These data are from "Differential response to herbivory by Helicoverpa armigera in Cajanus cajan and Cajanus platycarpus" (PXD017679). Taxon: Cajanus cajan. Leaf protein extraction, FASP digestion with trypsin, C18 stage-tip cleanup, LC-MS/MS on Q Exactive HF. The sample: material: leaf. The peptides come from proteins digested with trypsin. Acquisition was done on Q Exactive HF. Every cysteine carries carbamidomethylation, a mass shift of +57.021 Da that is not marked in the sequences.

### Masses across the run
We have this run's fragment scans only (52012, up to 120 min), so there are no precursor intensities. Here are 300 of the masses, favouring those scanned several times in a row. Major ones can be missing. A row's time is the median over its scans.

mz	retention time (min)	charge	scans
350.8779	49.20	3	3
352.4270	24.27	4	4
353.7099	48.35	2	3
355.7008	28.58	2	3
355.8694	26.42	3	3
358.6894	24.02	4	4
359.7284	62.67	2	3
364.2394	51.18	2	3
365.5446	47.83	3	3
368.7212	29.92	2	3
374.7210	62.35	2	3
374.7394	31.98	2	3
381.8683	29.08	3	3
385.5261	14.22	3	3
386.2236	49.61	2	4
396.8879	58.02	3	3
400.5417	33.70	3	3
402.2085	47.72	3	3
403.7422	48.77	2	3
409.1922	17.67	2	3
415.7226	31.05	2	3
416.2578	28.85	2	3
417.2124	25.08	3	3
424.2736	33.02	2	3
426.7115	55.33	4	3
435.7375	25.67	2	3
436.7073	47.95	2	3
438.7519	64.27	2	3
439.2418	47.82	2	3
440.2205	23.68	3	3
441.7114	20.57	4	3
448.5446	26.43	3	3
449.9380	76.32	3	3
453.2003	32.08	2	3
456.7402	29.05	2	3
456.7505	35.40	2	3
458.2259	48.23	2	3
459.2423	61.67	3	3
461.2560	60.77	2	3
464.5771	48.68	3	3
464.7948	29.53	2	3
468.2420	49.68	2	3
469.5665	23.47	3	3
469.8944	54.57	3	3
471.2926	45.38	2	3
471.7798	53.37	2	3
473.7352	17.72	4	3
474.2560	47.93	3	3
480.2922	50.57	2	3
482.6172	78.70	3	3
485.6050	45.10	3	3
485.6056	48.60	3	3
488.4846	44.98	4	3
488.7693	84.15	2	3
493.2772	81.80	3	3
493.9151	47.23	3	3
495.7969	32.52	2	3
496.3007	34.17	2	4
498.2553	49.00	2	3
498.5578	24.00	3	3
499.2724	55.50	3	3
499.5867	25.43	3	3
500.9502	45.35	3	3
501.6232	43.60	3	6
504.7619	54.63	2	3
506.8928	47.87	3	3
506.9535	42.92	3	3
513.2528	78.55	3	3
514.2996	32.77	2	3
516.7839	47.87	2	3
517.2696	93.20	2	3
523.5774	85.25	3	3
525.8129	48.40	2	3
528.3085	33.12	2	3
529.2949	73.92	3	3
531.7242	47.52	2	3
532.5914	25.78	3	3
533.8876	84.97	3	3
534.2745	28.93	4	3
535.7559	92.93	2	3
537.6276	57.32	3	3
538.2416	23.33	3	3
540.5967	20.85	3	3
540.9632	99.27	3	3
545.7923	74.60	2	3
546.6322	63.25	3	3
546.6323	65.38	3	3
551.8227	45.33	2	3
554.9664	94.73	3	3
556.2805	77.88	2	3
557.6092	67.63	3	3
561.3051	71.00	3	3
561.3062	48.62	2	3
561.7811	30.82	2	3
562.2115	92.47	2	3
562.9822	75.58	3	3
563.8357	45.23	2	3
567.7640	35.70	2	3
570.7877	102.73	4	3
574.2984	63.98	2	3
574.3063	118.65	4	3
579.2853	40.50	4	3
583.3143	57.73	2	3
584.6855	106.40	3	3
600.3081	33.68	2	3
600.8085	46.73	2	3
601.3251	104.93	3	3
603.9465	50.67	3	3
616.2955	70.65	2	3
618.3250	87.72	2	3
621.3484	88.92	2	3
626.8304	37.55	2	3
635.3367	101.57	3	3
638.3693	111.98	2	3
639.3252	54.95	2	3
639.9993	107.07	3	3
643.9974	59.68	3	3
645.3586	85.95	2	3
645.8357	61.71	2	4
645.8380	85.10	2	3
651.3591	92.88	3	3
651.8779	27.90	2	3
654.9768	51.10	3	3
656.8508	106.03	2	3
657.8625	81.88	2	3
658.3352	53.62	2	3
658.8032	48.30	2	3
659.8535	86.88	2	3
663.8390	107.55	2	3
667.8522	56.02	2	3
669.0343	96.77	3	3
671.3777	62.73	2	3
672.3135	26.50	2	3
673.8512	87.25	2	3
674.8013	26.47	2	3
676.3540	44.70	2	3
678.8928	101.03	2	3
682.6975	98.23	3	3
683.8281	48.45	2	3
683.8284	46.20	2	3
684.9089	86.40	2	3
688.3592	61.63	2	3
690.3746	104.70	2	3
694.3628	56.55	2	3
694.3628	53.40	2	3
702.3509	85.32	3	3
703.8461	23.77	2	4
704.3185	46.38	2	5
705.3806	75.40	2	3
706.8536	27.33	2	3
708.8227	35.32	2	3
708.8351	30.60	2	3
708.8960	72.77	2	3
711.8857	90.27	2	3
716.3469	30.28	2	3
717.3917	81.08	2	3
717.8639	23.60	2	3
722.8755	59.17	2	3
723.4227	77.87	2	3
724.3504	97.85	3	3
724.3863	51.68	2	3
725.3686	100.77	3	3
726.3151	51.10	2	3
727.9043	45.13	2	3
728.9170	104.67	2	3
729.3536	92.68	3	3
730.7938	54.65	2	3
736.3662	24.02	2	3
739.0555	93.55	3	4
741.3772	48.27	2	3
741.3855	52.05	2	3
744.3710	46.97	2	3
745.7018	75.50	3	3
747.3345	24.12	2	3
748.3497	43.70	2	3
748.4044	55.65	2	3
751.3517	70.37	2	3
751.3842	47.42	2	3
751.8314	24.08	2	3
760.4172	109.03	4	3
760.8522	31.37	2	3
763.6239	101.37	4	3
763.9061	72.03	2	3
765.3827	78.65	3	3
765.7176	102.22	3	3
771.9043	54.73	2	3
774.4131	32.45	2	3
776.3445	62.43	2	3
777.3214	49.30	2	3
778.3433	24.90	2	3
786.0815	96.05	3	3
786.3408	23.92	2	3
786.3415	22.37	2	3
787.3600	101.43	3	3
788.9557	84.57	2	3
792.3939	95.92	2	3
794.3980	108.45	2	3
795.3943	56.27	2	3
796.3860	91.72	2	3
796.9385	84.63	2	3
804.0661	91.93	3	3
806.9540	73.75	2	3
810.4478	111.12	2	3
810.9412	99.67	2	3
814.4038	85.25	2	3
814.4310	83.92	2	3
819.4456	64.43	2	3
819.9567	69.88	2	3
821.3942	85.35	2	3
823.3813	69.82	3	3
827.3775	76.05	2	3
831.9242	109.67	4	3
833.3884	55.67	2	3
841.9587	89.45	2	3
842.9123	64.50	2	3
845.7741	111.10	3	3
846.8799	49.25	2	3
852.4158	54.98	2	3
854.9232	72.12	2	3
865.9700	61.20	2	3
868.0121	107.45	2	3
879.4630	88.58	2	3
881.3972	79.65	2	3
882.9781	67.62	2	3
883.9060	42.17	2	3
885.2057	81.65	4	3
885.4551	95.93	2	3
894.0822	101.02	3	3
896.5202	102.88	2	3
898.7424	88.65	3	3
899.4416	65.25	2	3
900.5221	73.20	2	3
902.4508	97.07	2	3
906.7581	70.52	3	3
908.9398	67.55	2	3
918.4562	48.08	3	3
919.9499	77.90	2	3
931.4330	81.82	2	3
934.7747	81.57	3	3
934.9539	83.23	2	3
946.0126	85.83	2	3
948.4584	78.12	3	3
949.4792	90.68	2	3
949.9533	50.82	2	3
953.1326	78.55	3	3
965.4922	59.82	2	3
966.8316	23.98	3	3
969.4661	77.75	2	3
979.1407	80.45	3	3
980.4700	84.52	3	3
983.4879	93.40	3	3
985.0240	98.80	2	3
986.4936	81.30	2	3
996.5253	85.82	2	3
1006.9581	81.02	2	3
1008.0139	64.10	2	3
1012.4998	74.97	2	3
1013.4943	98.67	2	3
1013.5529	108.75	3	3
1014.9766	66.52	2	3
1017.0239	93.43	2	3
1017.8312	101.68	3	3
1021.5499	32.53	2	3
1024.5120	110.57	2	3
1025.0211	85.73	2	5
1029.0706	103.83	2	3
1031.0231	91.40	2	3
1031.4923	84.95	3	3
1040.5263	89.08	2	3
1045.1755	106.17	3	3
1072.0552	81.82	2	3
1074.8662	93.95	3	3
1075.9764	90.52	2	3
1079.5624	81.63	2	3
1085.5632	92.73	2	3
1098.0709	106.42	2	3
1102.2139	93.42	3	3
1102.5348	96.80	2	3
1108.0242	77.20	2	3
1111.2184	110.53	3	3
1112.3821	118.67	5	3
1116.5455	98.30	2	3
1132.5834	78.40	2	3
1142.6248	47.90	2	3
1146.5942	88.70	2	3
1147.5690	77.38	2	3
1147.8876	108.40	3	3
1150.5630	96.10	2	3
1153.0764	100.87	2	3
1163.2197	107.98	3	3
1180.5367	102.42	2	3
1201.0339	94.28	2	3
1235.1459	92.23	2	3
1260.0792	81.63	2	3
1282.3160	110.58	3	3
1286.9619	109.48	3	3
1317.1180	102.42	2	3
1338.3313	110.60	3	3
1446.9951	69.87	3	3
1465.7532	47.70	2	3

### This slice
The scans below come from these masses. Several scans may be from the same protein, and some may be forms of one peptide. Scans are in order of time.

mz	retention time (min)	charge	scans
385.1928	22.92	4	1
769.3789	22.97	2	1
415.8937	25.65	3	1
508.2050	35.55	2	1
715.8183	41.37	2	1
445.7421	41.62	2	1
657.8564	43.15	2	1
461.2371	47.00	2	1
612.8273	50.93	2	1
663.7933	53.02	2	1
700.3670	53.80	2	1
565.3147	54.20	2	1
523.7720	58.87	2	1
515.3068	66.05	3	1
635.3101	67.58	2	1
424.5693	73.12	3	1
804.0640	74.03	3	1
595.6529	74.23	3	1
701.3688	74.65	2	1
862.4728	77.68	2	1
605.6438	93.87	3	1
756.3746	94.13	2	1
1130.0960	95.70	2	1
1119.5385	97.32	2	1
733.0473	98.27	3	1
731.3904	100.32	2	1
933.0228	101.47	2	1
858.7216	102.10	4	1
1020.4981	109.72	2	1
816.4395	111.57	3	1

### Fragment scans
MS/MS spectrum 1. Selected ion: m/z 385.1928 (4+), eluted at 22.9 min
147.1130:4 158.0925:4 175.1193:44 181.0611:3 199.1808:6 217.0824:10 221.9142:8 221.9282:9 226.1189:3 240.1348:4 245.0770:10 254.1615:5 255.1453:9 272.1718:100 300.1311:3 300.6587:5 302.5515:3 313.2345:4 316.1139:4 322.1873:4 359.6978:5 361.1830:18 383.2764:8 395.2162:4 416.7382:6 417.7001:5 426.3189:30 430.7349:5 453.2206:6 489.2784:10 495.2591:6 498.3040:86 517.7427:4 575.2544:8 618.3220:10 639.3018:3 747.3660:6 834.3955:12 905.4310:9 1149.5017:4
Possible identities:
* IFKDEASEEKGER 99%
From: T-complex protein 1 subunit beta (KK1_022304, A0A151TNM7)
Labelled peaks:
y1 175.1193
y3 361.1830
y7 834.3955
y4 489.2784
y5 618.3220
y8 905.4310
y10++ 575.2544
y6 747.3660
y8++ 453.2206
y7++ 417.7001
y5-H2O++ 300.6587
y1-NH3 158.0925
y9++ 517.7427
int DEA 316.1139
y10 1149.5017
y11++ 639.3018

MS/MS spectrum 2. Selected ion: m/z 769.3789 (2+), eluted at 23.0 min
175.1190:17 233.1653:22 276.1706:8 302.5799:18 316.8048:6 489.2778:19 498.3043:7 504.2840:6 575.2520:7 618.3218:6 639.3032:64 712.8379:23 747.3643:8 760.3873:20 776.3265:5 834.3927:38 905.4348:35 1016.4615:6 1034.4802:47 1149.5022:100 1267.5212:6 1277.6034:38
The same neutral mass as scan 1, at another charge and at about the same time. The peaks in common include scan 1's y4, y5, y6, y7, y8, y10, y10++ and y11++.
Possible identities:
* IFKDEASEEKGER 99%
From: T-complex protein 1 subunit beta (KK1_022304, A0A151TNM7)
Labelled peaks:
y10 1149.5022
y11++ 639.3032
y9 1034.4802
y11 1277.6034
y7 834.3927
y8 905.4348
y12++ 712.8379
a2 233.1653
y4 489.2778
y1 175.1190
y6 747.3643
int FK 276.1706
y10++ 575.2520
b4 504.2840
y5 618.3218
y9-H2O 1016.4615

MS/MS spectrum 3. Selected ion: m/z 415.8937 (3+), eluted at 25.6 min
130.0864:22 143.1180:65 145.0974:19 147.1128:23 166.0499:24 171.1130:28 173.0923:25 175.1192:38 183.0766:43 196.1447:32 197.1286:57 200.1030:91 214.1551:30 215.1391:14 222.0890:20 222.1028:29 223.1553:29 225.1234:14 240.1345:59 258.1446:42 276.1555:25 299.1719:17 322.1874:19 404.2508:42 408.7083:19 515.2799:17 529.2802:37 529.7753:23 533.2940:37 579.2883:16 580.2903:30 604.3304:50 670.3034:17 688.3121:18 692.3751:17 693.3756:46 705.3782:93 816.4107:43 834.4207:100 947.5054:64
Possible identities:
* VAQIETAEKEK 99%
From: T-complex protein 1 subunit beta (KK1_022304, A0A151TNM7)
Labelled peaks:
y7 834.4207
y6 705.3782
int AQ 200.1030
a2 143.1180
y8 947.5054
y5 604.3304
y7-H2O 816.4107
y3 404.2508
y2-H2O 258.1446
y9-H2O++ 529.2802
y4 533.2940
b2 171.1130
int TA 173.0923
y2 276.1555
y1 147.1128
y9-NH3++ 529.7753
y1-NH3 130.0864
y7-H2O++ 408.7083
int TA-CO 145.0974
b3 299.1719
y4-H2O 515.2799

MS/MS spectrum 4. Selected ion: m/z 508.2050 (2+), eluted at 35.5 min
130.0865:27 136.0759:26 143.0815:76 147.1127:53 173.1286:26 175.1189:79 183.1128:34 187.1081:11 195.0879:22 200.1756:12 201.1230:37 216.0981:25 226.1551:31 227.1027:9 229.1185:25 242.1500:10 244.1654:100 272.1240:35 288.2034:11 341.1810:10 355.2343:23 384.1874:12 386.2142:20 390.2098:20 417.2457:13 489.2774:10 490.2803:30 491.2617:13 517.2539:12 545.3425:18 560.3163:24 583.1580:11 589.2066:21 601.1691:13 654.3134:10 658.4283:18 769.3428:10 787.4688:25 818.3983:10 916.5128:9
Possible identities: not identified

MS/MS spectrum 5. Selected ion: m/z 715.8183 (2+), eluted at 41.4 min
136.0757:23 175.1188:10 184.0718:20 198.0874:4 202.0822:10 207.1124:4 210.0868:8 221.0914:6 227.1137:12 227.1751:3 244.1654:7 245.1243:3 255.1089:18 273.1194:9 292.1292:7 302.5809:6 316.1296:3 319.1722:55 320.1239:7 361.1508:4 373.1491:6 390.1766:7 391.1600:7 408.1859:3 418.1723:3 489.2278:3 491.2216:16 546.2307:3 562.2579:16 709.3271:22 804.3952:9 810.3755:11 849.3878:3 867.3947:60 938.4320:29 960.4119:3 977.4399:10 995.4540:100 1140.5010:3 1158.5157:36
Possible identities:
* GGSAYGAGTFAGDGSR 99%
From: NAD(P)H dehydrogenase (quinone) (KK1_005497, A0A151U0P1)
Labelled peaks:
y11 995.4540
y9 867.3947
y3 319.1722
y12 1158.5157
y10 938.4320
imm. Y 136.0757
y7 709.3271
b3-H2O 184.0718
b4-H2O 255.1089
y5 491.2216
y6 562.2579
y8 810.3755
y11-H2O 977.4399
b3 202.0822
y1 175.1188
b4 273.1194
int AYG 292.1292
int FAGD 391.1600
int YG 221.0914
b5-H2O 418.1723
y9-H2O 849.3878
b7-H2O 546.2307
y12-H2O 1140.5010
y2-NH3 245.1243
y11-H2O++ 489.2278

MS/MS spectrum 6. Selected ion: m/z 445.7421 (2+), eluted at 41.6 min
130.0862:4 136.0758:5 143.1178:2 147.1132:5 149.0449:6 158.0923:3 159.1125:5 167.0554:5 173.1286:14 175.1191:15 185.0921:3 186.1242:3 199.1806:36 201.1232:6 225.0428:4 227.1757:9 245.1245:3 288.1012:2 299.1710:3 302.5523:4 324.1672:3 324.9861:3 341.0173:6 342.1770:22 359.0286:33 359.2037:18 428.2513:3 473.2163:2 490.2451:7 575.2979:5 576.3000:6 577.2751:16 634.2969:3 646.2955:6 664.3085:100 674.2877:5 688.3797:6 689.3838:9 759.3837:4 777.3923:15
Possible identities:
* LLSSMPSR 99%
From: Inactive serine/threonine-protein kinase scy1 (KK1_030740, A0A151RYJ7)
Labelled peaks:
y6 664.3085
a2 199.1806
y3-NH3 342.1770
y3 359.2037
y5 577.2751
y1 175.1191
y7 777.3923
int LS-CO 173.1286
b2 227.1757
y4 490.2451
int LS 201.1232
y6-H2O 646.2955
y7-H2O 759.3837
y1-NH3 158.0923
int PS 185.0921
y2-NH3 245.1245
y4-NH3 473.2163

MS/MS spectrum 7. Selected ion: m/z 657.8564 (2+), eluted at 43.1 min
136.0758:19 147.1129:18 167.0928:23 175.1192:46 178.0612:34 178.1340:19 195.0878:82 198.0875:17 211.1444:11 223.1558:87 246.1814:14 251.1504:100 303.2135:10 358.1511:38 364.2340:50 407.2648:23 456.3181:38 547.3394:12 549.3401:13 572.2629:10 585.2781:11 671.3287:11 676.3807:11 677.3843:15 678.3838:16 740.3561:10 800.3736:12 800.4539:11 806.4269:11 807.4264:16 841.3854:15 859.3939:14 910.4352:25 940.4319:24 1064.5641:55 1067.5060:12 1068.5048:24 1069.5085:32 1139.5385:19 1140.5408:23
Possible identities:
* HITYAEGSPIVK 90%
From: MLP-like protein 423 family (KK1_012481, A0A151TGL6)
Labelled peaks:
b2 251.1504
a2 223.1558
y10 1064.5641
y4 456.3181
imm. Y 136.0758
y1 147.1129
b8-H2O 841.3854
y2 246.1814
b8 859.3939
y8 800.4539

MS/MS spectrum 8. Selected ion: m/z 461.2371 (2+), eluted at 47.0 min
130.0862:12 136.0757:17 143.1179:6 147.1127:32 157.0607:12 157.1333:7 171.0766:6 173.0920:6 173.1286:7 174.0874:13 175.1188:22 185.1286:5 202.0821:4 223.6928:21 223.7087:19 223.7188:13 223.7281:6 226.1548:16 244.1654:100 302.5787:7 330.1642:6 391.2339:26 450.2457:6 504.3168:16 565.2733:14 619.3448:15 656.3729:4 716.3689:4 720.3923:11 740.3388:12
Possible identities:
* NSTDIFPK 99%
From: MLP-like protein 423 family (KK1_012481, A0A151TGL6)
Labelled peaks:
y2 244.1654
y1 147.1127
y3 391.2339
y2-H2O 226.1548
y4 504.3168
y5 619.3448
a2 174.0874
y1-NH3 130.0862
y6 720.3923
int TDI 330.1642
b2 202.0821

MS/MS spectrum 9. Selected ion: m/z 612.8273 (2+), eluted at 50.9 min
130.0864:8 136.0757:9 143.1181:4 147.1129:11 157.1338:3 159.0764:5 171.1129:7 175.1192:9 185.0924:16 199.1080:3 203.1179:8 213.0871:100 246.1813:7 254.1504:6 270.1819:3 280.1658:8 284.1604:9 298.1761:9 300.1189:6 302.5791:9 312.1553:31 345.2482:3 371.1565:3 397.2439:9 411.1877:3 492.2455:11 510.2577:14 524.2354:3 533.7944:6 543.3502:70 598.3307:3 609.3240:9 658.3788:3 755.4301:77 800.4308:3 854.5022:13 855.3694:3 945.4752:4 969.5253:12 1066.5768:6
Possible identities:
* ASPDVPDPTVVK 99%
From: MLP-like protein 423 family (KK1_012481, A0A151TGL6)
Labelled peaks:
int PD 213.0871
y7 755.4301
y5 543.3502
int PDV 312.1553
int SP 185.0924
int PDPTV 510.2577
y8 854.5022
y9 969.5253
y1 147.1129
int PTVV 397.2439
int PTV 298.1761
int PDPTVV 609.3240
int PTV-H2O 280.1658
y1-NH3 130.0864
y2 246.1813
int PT-CO 171.1129
y10++ 533.7944
y10 1066.5768
int SPD 300.1189
b2 159.0764
int PDVPD 524.2354
int PT 199.1080
b4 371.1565
y6 658.3788
y3 345.2482
int PDPT 411.1877

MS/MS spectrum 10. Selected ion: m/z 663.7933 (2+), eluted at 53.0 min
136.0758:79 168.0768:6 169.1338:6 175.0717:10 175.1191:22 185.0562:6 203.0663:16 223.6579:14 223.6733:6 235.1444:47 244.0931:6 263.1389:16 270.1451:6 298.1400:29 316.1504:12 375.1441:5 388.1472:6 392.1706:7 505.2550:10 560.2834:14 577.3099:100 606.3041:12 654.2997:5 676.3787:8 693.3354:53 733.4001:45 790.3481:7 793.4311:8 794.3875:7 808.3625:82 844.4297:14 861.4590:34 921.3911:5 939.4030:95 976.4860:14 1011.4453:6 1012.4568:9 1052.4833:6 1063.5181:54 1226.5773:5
Possible identities: not identified

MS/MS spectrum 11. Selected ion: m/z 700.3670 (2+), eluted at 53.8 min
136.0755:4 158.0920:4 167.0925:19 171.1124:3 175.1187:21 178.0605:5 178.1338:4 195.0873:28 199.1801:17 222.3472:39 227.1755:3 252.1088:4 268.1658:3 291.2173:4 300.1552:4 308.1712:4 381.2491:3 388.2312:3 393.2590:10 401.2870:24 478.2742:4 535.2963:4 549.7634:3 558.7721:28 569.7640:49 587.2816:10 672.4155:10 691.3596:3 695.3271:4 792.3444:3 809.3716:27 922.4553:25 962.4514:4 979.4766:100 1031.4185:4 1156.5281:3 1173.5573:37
Possible identities:
* IIGHGINCFVNR 99%
From: T-complex protein 1 subunit beta (KK1_022304, A0A151TNM7)
Labelled peaks:
y8 979.4766
y10 1173.5573
y9++ 558.7721
int GH 195.0873
y6 809.3716
y7 922.4553
y1 175.1187
int GH-CO 167.0925
a2 199.1801
y10++ 587.2816
int IGH 308.1712
b5 478.2742
y4 535.2963
y1-NH3 158.0920
y5 695.3271
int GHG 252.1088
y8-NH3 962.4514
b2 227.1755
precursor-H2O++ 691.3596
y10-NH3 1156.5281
y6-NH3 792.3444
y3 388.2312
int IG 171.1124

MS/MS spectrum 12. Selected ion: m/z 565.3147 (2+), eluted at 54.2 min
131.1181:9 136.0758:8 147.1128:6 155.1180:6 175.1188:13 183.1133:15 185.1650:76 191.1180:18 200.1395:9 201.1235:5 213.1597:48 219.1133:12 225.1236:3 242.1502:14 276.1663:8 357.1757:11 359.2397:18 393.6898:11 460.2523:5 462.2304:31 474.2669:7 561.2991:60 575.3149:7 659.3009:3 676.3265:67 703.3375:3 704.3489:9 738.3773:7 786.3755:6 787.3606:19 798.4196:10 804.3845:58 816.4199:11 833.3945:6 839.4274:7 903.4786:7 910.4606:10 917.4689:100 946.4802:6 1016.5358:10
Possible identities:
* LVLQDVGERT 99%
From: Pyridine nucleotide-disulfide oxidoreductase domain-containing protein 2 (KK1_024842, A0A151SEH8)
Labelled peaks:
y8 917.4689
a2 185.1650
y6 676.3265
y5 561.2991
y7 804.3845
b2 213.1597
y4 462.2304
y7-NH3 787.3606
int LQ 242.1502
int LQD 357.1757
y7-H2O++ 393.6898
y9 1016.5358
y2 276.1663
y7-H2O 786.3755
y6-NH3 659.3009

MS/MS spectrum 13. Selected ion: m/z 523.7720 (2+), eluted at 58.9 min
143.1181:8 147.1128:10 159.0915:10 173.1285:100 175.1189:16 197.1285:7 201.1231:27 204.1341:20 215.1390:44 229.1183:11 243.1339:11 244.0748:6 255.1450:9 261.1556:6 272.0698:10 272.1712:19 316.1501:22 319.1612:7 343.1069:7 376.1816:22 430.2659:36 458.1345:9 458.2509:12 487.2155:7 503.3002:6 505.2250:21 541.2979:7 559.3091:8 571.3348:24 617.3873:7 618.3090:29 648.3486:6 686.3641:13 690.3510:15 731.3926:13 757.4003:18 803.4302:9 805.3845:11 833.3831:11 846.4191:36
Possible identities:
* SIDILEGDGK 99%
From: MLP-like protein 423 family (KK1_012481, A0A151TGL6)
Labelled peaks:
a2 173.1285
int LE-CO 215.1390
y8 846.4191
y6 618.3090
b2 201.1231
y4 376.1816
b3 316.1501
y5 505.2250
y2 204.1341
y7 731.3926
int LE 243.1339
int ID 229.1183
y1 147.1128
y5-H2O 487.2155
y3 319.1612

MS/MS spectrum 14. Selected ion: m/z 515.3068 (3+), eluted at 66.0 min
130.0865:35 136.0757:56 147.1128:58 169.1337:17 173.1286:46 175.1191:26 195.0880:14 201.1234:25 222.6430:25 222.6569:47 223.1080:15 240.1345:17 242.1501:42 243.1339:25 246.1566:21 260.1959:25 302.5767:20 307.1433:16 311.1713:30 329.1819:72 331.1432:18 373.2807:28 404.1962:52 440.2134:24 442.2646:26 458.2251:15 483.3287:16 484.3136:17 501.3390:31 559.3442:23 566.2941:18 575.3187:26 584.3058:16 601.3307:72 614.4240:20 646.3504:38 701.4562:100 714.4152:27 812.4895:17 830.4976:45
Possible identities:
* LKGSTNLESIQIIK 99%
From: T-complex protein 1 subunit beta (KK1_022304, A0A151TNM7)
Labelled peaks:
y6 701.4562
int TNL 329.1819
b6 601.3307
y1 147.1128
y7 830.4976
y1-NH3 130.0865
y4 501.3390
int TNL-H2O 311.1713
y3 373.2807
b7 714.4152
int SIQI 442.2646
y2 260.1959
y5 614.4240
y4-NH3 484.3136
y7-H2O 812.4895
y4-H2O 483.3287
b6-NH3 584.3058
int TNLE 458.2251

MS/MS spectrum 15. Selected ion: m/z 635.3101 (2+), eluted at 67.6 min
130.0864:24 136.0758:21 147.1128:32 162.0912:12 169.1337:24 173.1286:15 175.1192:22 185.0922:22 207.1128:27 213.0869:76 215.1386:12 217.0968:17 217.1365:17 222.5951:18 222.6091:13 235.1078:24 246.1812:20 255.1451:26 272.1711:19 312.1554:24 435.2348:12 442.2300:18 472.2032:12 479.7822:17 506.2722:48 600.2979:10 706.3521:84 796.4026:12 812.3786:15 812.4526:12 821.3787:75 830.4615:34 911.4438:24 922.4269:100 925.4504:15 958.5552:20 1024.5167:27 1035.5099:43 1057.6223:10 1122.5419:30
Possible identities:
* FSLTDAEAYPR 99%
From: Pyridine nucleotide-disulfide oxidoreductase domain-containing protein 2 (KK1_024842, A0A151SEH8)
Labelled peaks:
y8 922.4269
y6 706.3521
y7 821.3787
y4 506.2722
y9 1035.5099
y10 1122.5419
a2 207.1128
y2-NH3 255.1451
b2 235.1078
y1 175.1192
imm. Y 136.0758
y2 272.1711
b2-H2O 217.0968
y3 435.2348
int LT 215.1386

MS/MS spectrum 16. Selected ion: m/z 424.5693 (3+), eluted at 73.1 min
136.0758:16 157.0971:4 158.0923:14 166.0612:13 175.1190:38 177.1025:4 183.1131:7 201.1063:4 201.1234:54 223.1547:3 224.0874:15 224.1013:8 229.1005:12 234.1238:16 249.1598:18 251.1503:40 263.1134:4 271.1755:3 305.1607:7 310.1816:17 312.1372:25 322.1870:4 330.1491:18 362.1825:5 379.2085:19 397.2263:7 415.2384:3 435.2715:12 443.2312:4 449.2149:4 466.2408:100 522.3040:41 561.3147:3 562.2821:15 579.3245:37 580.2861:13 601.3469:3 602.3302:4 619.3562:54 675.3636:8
Possible identities:
* IHPMTIISGFR 99%
From: T-complex protein 1 subunit beta (KK1_022304, A0A151TNM7)
Labelled peaks:
y4 466.2408
int IS 201.1234
b2 251.1503
y1 175.1190
y5 579.3245
int PMT-H2O 312.1372
y3 379.2085
int PMT 330.1491
b5-H2O 562.2821
y1-NH3 158.0923
b5 580.2861
int PM 229.1005
b6-H2O 675.3636
y2-NH3 305.1607
int IS-H2O 183.1131
y3-NH3 362.1825
y2 322.1870
int PM-CO 201.1063
y4-NH3 449.2149
int PMTI 443.2312
a2 223.1547
y5-H2O 561.3147

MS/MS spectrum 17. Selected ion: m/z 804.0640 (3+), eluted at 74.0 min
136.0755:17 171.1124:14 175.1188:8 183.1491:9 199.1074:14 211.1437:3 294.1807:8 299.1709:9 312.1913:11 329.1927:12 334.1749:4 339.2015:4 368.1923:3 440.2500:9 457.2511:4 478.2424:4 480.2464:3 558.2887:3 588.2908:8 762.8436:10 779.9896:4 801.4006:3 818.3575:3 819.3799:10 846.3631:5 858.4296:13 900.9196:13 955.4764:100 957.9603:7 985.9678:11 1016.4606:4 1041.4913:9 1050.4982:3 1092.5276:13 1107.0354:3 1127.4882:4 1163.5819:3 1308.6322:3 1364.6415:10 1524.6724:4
Possible identities:
* TPLQGLYLCGSGAHPGGGVMGAPGR 99%
From: Pyridine nucleotide-disulfide oxidoreductase domain-containing protein 2 (KK1_024842, A0A151SEH8)
Labelled peaks:
y11 955.4764
imm. Y 136.0755
a2 171.1124
b2 199.1074
y12 1092.5276
y10 858.4296
y19++ 900.9196
y3 329.1927
b3 312.1913
y21++ 985.9678
y17++ 762.8436
y18++ 819.3799
y16 1364.6415
b4 440.2500
int PL-CO 183.1491
int LQG 299.1709
b22++ 1041.4913
b3-H2O 294.1807
y6 588.2908
y1 175.1188
y11++ 478.2424
y5 457.2511
int GLY 334.1749
int PLQ 339.2015
y17 1524.6724
y13 1163.5819
y9 801.4006
int PL 211.1437
int PGGGV 368.1923
b5-NH3 480.2464

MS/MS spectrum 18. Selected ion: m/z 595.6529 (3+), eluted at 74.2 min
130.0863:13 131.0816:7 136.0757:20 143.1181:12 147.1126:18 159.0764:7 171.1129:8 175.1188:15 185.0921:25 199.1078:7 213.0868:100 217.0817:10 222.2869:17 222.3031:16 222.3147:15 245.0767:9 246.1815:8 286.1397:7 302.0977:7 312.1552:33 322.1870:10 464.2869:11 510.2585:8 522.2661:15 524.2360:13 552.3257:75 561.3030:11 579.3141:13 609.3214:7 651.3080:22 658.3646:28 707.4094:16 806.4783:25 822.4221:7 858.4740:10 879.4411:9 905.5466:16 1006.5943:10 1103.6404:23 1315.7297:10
Compared with scan 9, the neutral mass is about 560.30 Da heavier. Shared peaks include that scan's b2, y1 and y2. Moved by the same mass: that scan's y3 to 905.5466 (y8 here), y5 to 1103.6404 (y10 here), y7 to 1315.7297 (y12 here).
Possible identities:
* ASPDVPDPTVVKDFAVK 99%
From: MLP-like protein 423 family (KK1_012481, A0A151TGL6)
Labelled peaks:
int PD 213.0868
y10++ 552.3257
int PDV 312.1552
y12++ 658.3646
int SP 185.0921
y7 806.4783
y10 1103.6404
y1 147.1126
y6 707.4094
y8 905.5466
y1-NH3 130.0863
int PDVPD 524.2360
y5 579.3141
int AV-CO 143.1181
y4 464.2869
y5-H2O 561.3030
y12 1315.7297
y9 1006.5943
int AV 171.1129
int PDPTV 510.2585
y2 246.1815
int PT 199.1078
a2 131.0816
b2 159.0764
int PDPTVV 609.3214

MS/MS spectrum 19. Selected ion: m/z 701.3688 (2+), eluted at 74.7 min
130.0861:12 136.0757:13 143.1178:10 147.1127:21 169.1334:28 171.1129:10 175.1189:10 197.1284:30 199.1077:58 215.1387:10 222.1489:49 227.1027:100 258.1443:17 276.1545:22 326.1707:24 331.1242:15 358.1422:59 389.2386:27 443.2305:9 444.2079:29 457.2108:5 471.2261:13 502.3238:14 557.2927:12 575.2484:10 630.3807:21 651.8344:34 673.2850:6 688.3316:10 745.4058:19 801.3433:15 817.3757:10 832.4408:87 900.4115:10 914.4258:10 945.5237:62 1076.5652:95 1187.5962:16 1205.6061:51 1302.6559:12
Possible identities:
* VPEMLSDQILEK 99%
From: NAD(P)H dehydrogenase (quinone) (KK1_005497, A0A151U0P1)
Labelled peaks:
int PE 227.1027
y9 1076.5652
y7 832.4408
y8 945.5237
int PEM 358.1422
int PE-CO 199.1077
y10 1205.6061
y11++ 651.8344
b2 197.1284
int LSDQ 444.2079
a2 169.1334
y3 389.2386
b3 326.1707
y2 276.1545
y1 147.1127
y5 630.3807
y6 745.4058
y2-H2O 258.1443
y10-H2O 1187.5962
int SDQ 331.1242
y4 502.3238
int PEML 471.2261
y11 1302.6559
y1-NH3 130.0861
b8 900.4115
int PEMLSD 673.2850
b4 457.2108

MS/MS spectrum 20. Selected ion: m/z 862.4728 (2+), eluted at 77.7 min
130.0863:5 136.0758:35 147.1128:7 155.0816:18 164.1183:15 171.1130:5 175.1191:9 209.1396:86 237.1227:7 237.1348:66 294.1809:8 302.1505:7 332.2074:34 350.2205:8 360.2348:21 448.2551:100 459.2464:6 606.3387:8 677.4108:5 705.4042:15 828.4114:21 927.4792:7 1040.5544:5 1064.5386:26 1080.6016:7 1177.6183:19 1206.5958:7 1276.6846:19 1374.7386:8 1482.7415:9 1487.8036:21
Possible identities:
* HVIGGAAVTEELVPGFK 99%
From: Pyridine nucleotide-disulfide oxidoreductase domain-containing protein 2 (KK1_024842, A0A151SEH8)
Labelled peaks:
y4 448.2551
a2 209.1396
b2 237.1348
b3-H2O 332.2074
b11 1064.5386
y15 1487.8036
b12 1177.6183
b13 1276.6846
int PG 155.0816
b8 705.4042
y14 1374.7386
b3 350.2205
b7 606.3387
y2 294.1809
int PGF 302.1505
y1 147.1128
b10-H2O++ 459.2464
a8 677.4108
int IG 171.1130
y1-NH3 130.0863

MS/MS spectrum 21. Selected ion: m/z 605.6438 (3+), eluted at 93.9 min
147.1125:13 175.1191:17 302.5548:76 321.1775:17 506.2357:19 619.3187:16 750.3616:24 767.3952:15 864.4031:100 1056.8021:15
Possible identities:
* FRSDLMNIAMTTLSSK 90%
From: T-complex protein 1 subunit beta (KK1_022304, A0A151TNM7)
Labelled peaks:
b7 864.4031
b6 750.3616
b4 506.2357
y3 321.1775
b5 619.3187
y7 767.3952
y1 147.1125

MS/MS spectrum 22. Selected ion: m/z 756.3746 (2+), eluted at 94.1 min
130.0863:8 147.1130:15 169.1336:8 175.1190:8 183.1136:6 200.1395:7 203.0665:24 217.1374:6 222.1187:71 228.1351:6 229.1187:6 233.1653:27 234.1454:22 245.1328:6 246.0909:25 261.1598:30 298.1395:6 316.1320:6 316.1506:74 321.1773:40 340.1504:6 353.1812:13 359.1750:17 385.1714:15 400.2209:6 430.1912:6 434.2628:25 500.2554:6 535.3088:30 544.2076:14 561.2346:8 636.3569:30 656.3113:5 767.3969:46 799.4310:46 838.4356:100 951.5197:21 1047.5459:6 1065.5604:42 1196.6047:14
Relative to scan 21, this peptide measures about 303.17 Da lighter. Recurring here: scan 21's y1, y3 and y7. Moved by the same mass: that scan's b4 to 203.0665 (b2 here), b5 to 316.1506 (b3 here), b7 to 561.2346 (b5 here).
Possible identities:
* SDLMNIAMTTLSSK 99%
From: T-complex protein 1 subunit beta (KK1_022304, A0A151TNM7)
Labelled peaks:
y8 838.4356
b3 316.1506
y7 767.3969
y10 1065.5604
y3 321.1773
y5 535.3088
y6 636.3569
int MN 246.0909
y4 434.2628
b2 203.0665
y2 234.1454
y9 951.5197
int LMN 359.1750
y1 147.1130
y11 1196.6047
b5-NH3 544.2076
b5 561.2346
y1-NH3 130.0863
int NI-CO 200.1395
int NI 228.1351
int LM 245.1328
int LM-CO 217.1374
b3-H2O 298.1395
y10-H2O 1047.5459
int DL 229.1187
b6-H2O 656.3113

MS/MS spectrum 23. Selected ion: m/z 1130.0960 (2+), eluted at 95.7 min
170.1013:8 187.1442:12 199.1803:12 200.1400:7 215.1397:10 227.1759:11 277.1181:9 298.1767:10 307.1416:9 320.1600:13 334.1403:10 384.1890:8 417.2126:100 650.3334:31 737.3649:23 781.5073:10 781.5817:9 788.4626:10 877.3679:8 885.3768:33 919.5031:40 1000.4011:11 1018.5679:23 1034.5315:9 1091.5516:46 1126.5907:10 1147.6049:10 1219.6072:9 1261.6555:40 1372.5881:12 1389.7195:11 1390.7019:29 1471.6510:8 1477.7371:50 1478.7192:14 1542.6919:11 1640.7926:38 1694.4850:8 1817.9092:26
Possible identities:
* ILSQPSLMGLQGPTVSPVFCK 90%
From: ATP phosphoribosyltransferase (KK1_017771, A0A151T870)
Labelled peaks:
y10 1091.5516
y5 650.3334
y17 1817.9092
y6 737.3649
a2 199.1803
b2 227.1759
y13 1389.7195
int PSL 298.1767
y2 307.1416
y11 1219.6072
y9 1034.5315
int QGPT 384.1890

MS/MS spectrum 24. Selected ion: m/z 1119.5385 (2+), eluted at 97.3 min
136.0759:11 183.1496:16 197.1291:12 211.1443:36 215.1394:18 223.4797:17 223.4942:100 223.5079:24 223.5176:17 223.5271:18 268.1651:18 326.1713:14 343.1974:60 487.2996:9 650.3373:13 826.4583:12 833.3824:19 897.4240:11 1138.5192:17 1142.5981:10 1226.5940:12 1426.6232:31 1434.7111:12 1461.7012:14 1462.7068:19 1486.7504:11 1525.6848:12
Possible identities: unidentified

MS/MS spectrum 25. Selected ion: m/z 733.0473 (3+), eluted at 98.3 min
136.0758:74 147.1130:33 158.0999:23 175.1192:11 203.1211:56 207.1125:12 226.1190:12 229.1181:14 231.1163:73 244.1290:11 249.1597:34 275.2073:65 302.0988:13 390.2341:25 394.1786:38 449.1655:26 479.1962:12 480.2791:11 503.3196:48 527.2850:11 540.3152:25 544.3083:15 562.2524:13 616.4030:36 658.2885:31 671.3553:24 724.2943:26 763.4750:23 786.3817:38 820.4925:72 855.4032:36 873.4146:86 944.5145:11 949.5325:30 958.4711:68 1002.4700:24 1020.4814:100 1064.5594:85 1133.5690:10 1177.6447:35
Possible identities:
* KPGGSLMDSFLDEGFILDKK 99%
From: T-complex protein 1 subunit beta (KK1_022304, A0A151TNM7)
Labelled peaks:
b10 1020.4814
b9 873.4146
y9 1064.5594
y7 820.4925
y2 275.2073
y4 503.3196
b8 786.3817
y5 616.4030
b9-H2O 855.4032
y10 1177.6447
y1 147.1130
y8 949.5325
int DEGF 449.1655
b6 540.3152
y3 390.2341
b7 671.3553
b10-H2O 1002.4700
y6 763.4750
int LD 229.1181
int DEG 302.0988
int DK 244.1290
b11 1133.5690

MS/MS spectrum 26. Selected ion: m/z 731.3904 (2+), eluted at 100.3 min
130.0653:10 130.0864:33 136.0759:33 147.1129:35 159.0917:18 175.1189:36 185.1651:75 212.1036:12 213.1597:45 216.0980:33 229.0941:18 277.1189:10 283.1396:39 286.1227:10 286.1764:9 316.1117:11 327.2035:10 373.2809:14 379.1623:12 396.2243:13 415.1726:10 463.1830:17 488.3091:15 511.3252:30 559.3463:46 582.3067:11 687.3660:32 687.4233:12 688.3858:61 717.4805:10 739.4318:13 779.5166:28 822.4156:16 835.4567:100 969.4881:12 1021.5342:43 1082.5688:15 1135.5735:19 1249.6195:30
Possible identities: unassigned

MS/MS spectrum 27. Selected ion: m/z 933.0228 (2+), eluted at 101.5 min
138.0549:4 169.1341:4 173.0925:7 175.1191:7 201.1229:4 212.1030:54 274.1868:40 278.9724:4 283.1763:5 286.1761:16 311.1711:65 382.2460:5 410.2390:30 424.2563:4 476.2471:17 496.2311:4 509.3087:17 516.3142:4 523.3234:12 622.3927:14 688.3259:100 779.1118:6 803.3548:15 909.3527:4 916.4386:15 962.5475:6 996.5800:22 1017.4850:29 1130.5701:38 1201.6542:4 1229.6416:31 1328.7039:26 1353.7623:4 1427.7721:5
Possible identities:
* ILPNVVVLTIDPDSDVR 99%
From: Inactive serine/threonine-protein kinase scy1 (KK1_030740, A0A151RYJ7)
Labelled peaks:
y6 688.3259
int PNV 311.1711
int PN 212.1030
y2 274.1868
y10 1130.5701
y11 1229.6416
int PNVV 410.2390
y9 1017.4850
y12 1328.7039
y4 476.2471
int PNVVV 509.3087
y8 916.4386
y7 803.3548
int PNVVVL 622.3927
y1 175.1191
y13 1427.7721
int LPNV 424.2563

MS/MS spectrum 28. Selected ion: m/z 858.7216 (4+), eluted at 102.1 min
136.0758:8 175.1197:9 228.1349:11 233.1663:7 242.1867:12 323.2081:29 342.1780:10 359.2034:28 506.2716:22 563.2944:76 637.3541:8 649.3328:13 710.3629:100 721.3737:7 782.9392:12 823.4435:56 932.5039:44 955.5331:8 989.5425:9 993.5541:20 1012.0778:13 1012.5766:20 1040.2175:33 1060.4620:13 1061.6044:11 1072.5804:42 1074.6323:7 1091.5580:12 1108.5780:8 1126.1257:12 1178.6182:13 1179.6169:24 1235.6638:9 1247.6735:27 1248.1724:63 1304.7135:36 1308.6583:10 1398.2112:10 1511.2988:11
Possible identities:
* LKAPPKPNDIPDIRPEQLVEADGLIFGFPSR with an M+2 precursor 99%
From: NAD(P)H dehydrogenase (quinone) (KK1_005497, A0A151U0P1)
Labelled peaks:
y6 710.3629
y5 563.2944
b23++ M+1 1248.1724
y7 823.4435
y19++ 1072.5804
int PPK 323.2081
y3 359.2034
b23++ 1247.6735
y11 1179.6169
y4 506.2716
y9 993.5541
b18++ M+1 1012.5766
int PPKPND 649.3328
b18++ 1012.0778
y21++ 1178.6182
b2 242.1867
y10-NH3 1091.5580
b20++ 1126.1257
b19++ 1061.6044
y3-NH3 342.1780
y12 1308.6583
y25++ 1398.2112
y1 175.1197
y10 1108.5780
b17++ 955.5331
b17+++ 637.3541
b10 1074.6323

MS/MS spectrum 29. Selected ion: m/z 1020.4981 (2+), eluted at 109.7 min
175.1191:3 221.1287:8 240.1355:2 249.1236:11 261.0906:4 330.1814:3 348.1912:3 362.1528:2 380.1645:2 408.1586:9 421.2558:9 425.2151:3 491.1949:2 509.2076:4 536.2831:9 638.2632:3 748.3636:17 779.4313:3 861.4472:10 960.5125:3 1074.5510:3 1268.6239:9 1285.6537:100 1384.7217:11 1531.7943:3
Possible identities:
* TFMEFVPNNVLPDDFVR 99%
From: Pyridine nucleotide-disulfide oxidoreductase domain-containing protein 2 (KK1_024842, A0A151SEH8)
Labelled peaks:
y11 1285.6537
y6 748.3636
y12 1384.7217
b2 249.1236
y7 861.4472
y4 536.2831
int FME 408.1586
y3 421.2558
y11-NH3 1268.6239
a2 221.1287
int ME 261.0906
b4 509.2076
y9 1074.5510
b5-H2O 638.2632
int VPNN 425.2151
y1 175.1191
y13 1531.7943
y8 960.5125
b4-H2O 491.1949
b3 380.1645
b3-H2O 362.1528

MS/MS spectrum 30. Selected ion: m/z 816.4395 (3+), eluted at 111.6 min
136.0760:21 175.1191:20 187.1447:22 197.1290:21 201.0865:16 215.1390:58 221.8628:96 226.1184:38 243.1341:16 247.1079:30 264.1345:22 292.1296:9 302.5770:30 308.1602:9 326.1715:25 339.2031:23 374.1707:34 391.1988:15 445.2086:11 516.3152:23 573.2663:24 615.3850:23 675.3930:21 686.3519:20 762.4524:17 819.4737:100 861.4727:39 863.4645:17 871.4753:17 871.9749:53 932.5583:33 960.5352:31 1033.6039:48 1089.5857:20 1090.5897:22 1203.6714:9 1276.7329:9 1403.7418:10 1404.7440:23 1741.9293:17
Possible identities:
* QYVAEIPQLSNLEVWFQRPK with an M+2 precursor 90%
From: ATP phosphoribosyltransferase (KK1_017771, A0A151T870)
Labelled peaks:
y14++ M+1 871.9749
y6 861.4727
b3-NH3 374.1707
y7 960.5352
b5-H2O 573.2663
int IPQ 339.2031
y11 M+1 1404.7440
a2 264.1345
y8 M+1 1090.5897
y5 675.3930
imm. Y 136.0760
b6-H2O 686.3519
y8 1089.5857
y14 1741.9293
y14++ 871.4753
b3 391.1988
b4-NH3 445.2086
y11 1403.7418
b2 292.1296

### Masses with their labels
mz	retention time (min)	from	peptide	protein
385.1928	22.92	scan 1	IFKDEASEEKGER	T-complex protein 1 subunit beta (A0A151TNM7)
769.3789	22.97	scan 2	IFKDEASEEKGER	T-complex protein 1 subunit beta (A0A151TNM7)
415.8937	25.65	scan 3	VAQIETAEKEK	T-complex protein 1 subunit beta (A0A151TNM7)
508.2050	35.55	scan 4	unknown	-
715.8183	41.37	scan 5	GGSAYGAGTFAGDGSR	NAD(P)H dehydrogenase (quinone) (A0A151U0P1)
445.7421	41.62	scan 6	LLSSMPSR	Inactive serine/threonine-protein kinase scy1 (A0A151RYJ7)
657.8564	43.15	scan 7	HITYAEGSPIVK	MLP-like protein 423 family (A0A151TGL6)
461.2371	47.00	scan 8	NSTDIFPK	MLP-like protein 423 family (A0A151TGL6)
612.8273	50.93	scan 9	ASPDVPDPTVVK	MLP-like protein 423 family (A0A151TGL6)
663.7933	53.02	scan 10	unknown	-
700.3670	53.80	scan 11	IIGHGINCFVNR	T-complex protein 1 subunit beta (A0A151TNM7)
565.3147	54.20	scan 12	LVLQDVGERT	Pyridine nucleotide-disulfide oxidoreductase domain-containing protein 2 (A0A151SEH8)
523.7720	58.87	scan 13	SIDILEGDGK	MLP-like protein 423 family (A0A151TGL6)
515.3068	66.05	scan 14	LKGSTNLESIQIIK	T-complex protein 1 subunit beta (A0A151TNM7)
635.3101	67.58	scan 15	FSLTDAEAYPR	Pyridine nucleotide-disulfide oxidoreductase domain-containing protein 2 (A0A151SEH8)
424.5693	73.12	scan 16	IHPMTIISGFR	T-complex protein 1 subunit beta (A0A151TNM7)
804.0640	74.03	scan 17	TPLQGLYLCGSGAHPGGGVMGAPGR	Pyridine nucleotide-disulfide oxidoreductase domain-containing protein 2 (A0A151SEH8)
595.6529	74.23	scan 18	ASPDVPDPTVVKDFAVK	MLP-like protein 423 family (A0A151TGL6)
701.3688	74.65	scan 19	VPEMLSDQILEK	NAD(P)H dehydrogenase (quinone) (A0A151U0P1)
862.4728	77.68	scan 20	HVIGGAAVTEELVPGFK	Pyridine nucleotide-disulfide oxidoreductase domain-containing protein 2 (A0A151SEH8)
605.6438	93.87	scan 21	FRSDLMNIAMTTLSSK	T-complex protein 1 subunit beta (A0A151TNM7)
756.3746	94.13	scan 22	SDLMNIAMTTLSSK	T-complex protein 1 subunit beta (A0A151TNM7)
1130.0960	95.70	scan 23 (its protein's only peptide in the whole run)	ILSQPSLMGLQGPTVSPVFCK	ATP phosphoribosyltransferase (A0A151T870) (rests on one peptide)
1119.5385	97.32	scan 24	unknown	-
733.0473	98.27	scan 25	KPGGSLMDSFLDEGFILDKK	T-complex protein 1 subunit beta (A0A151TNM7)
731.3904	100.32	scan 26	unknown	-
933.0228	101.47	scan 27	ILPNVVVLTIDPDSDVR	Inactive serine/threonine-protein kinase scy1 (A0A151RYJ7)
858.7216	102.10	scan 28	LKAPPKPNDIPDIRPEQLVEADGLIFGFPSR with an M+2 precursor	NAD(P)H dehydrogenase (quinone) (A0A151U0P1)
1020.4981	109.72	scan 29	TFMEFVPNNVLPDDFVR	Pyridine nucleotide-disulfide oxidoreductase domain-containing protein 2 (A0A151SEH8)
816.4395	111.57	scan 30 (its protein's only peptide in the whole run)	QYVAEIPQLSNLEVWFQRPK with an M+2 precursor	ATP phosphoribosyltransferase (A0A151T870) (rests on one peptide)

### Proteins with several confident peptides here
- Scans 1, 2, 3, 11, 14, 16, 21, 22 and 25: 8 peptides of T-complex protein 1 subunit beta (KK1_022304, A0A151TNM7). These scans cover residues 4-16, 114-124, 148-163, 183-216, 257-267 and 275-286 of its 525 residues.
- Scans 5, 19 and 28: 3 peptides of NAD(P)H dehydrogenase (quinone) (KK1_005497, A0A151U0P1). These scans cover residues 41-83 and 162-177 of its 203 residues.
- Scans 6 and 27: 2 peptides of Inactive serine/threonine-protein kinase scy1 (KK1_030740, A0A151RYJ7). These scans cover residues 263-270 and 523-539 of its 818 residues.
- Scans 7, 8, 9, 13 and 18: 5 peptides of MLP-like protein 423 family (KK1_012481, A0A151TGL6). These scans cover residues 26-33, 41-50, 57-68 and 124-140 of its 153 residues.
- Scans 12, 15, 17, 20 and 29: 5 peptides of Pyridine nucleotide-disulfide oxidoreductase domain-containing protein 2 (KK1_024842, A0A151SEH8). These scans cover residues 52-68, 129-139, 329-345, 525-549 and 554-563 of its 563 residues.
- Scans 23 and 30: 2 peptides of ATP phosphoribosyltransferase (KK1_017771, A0A151T870). These scans cover residues 82-101 and 302-322 of its 383 residues.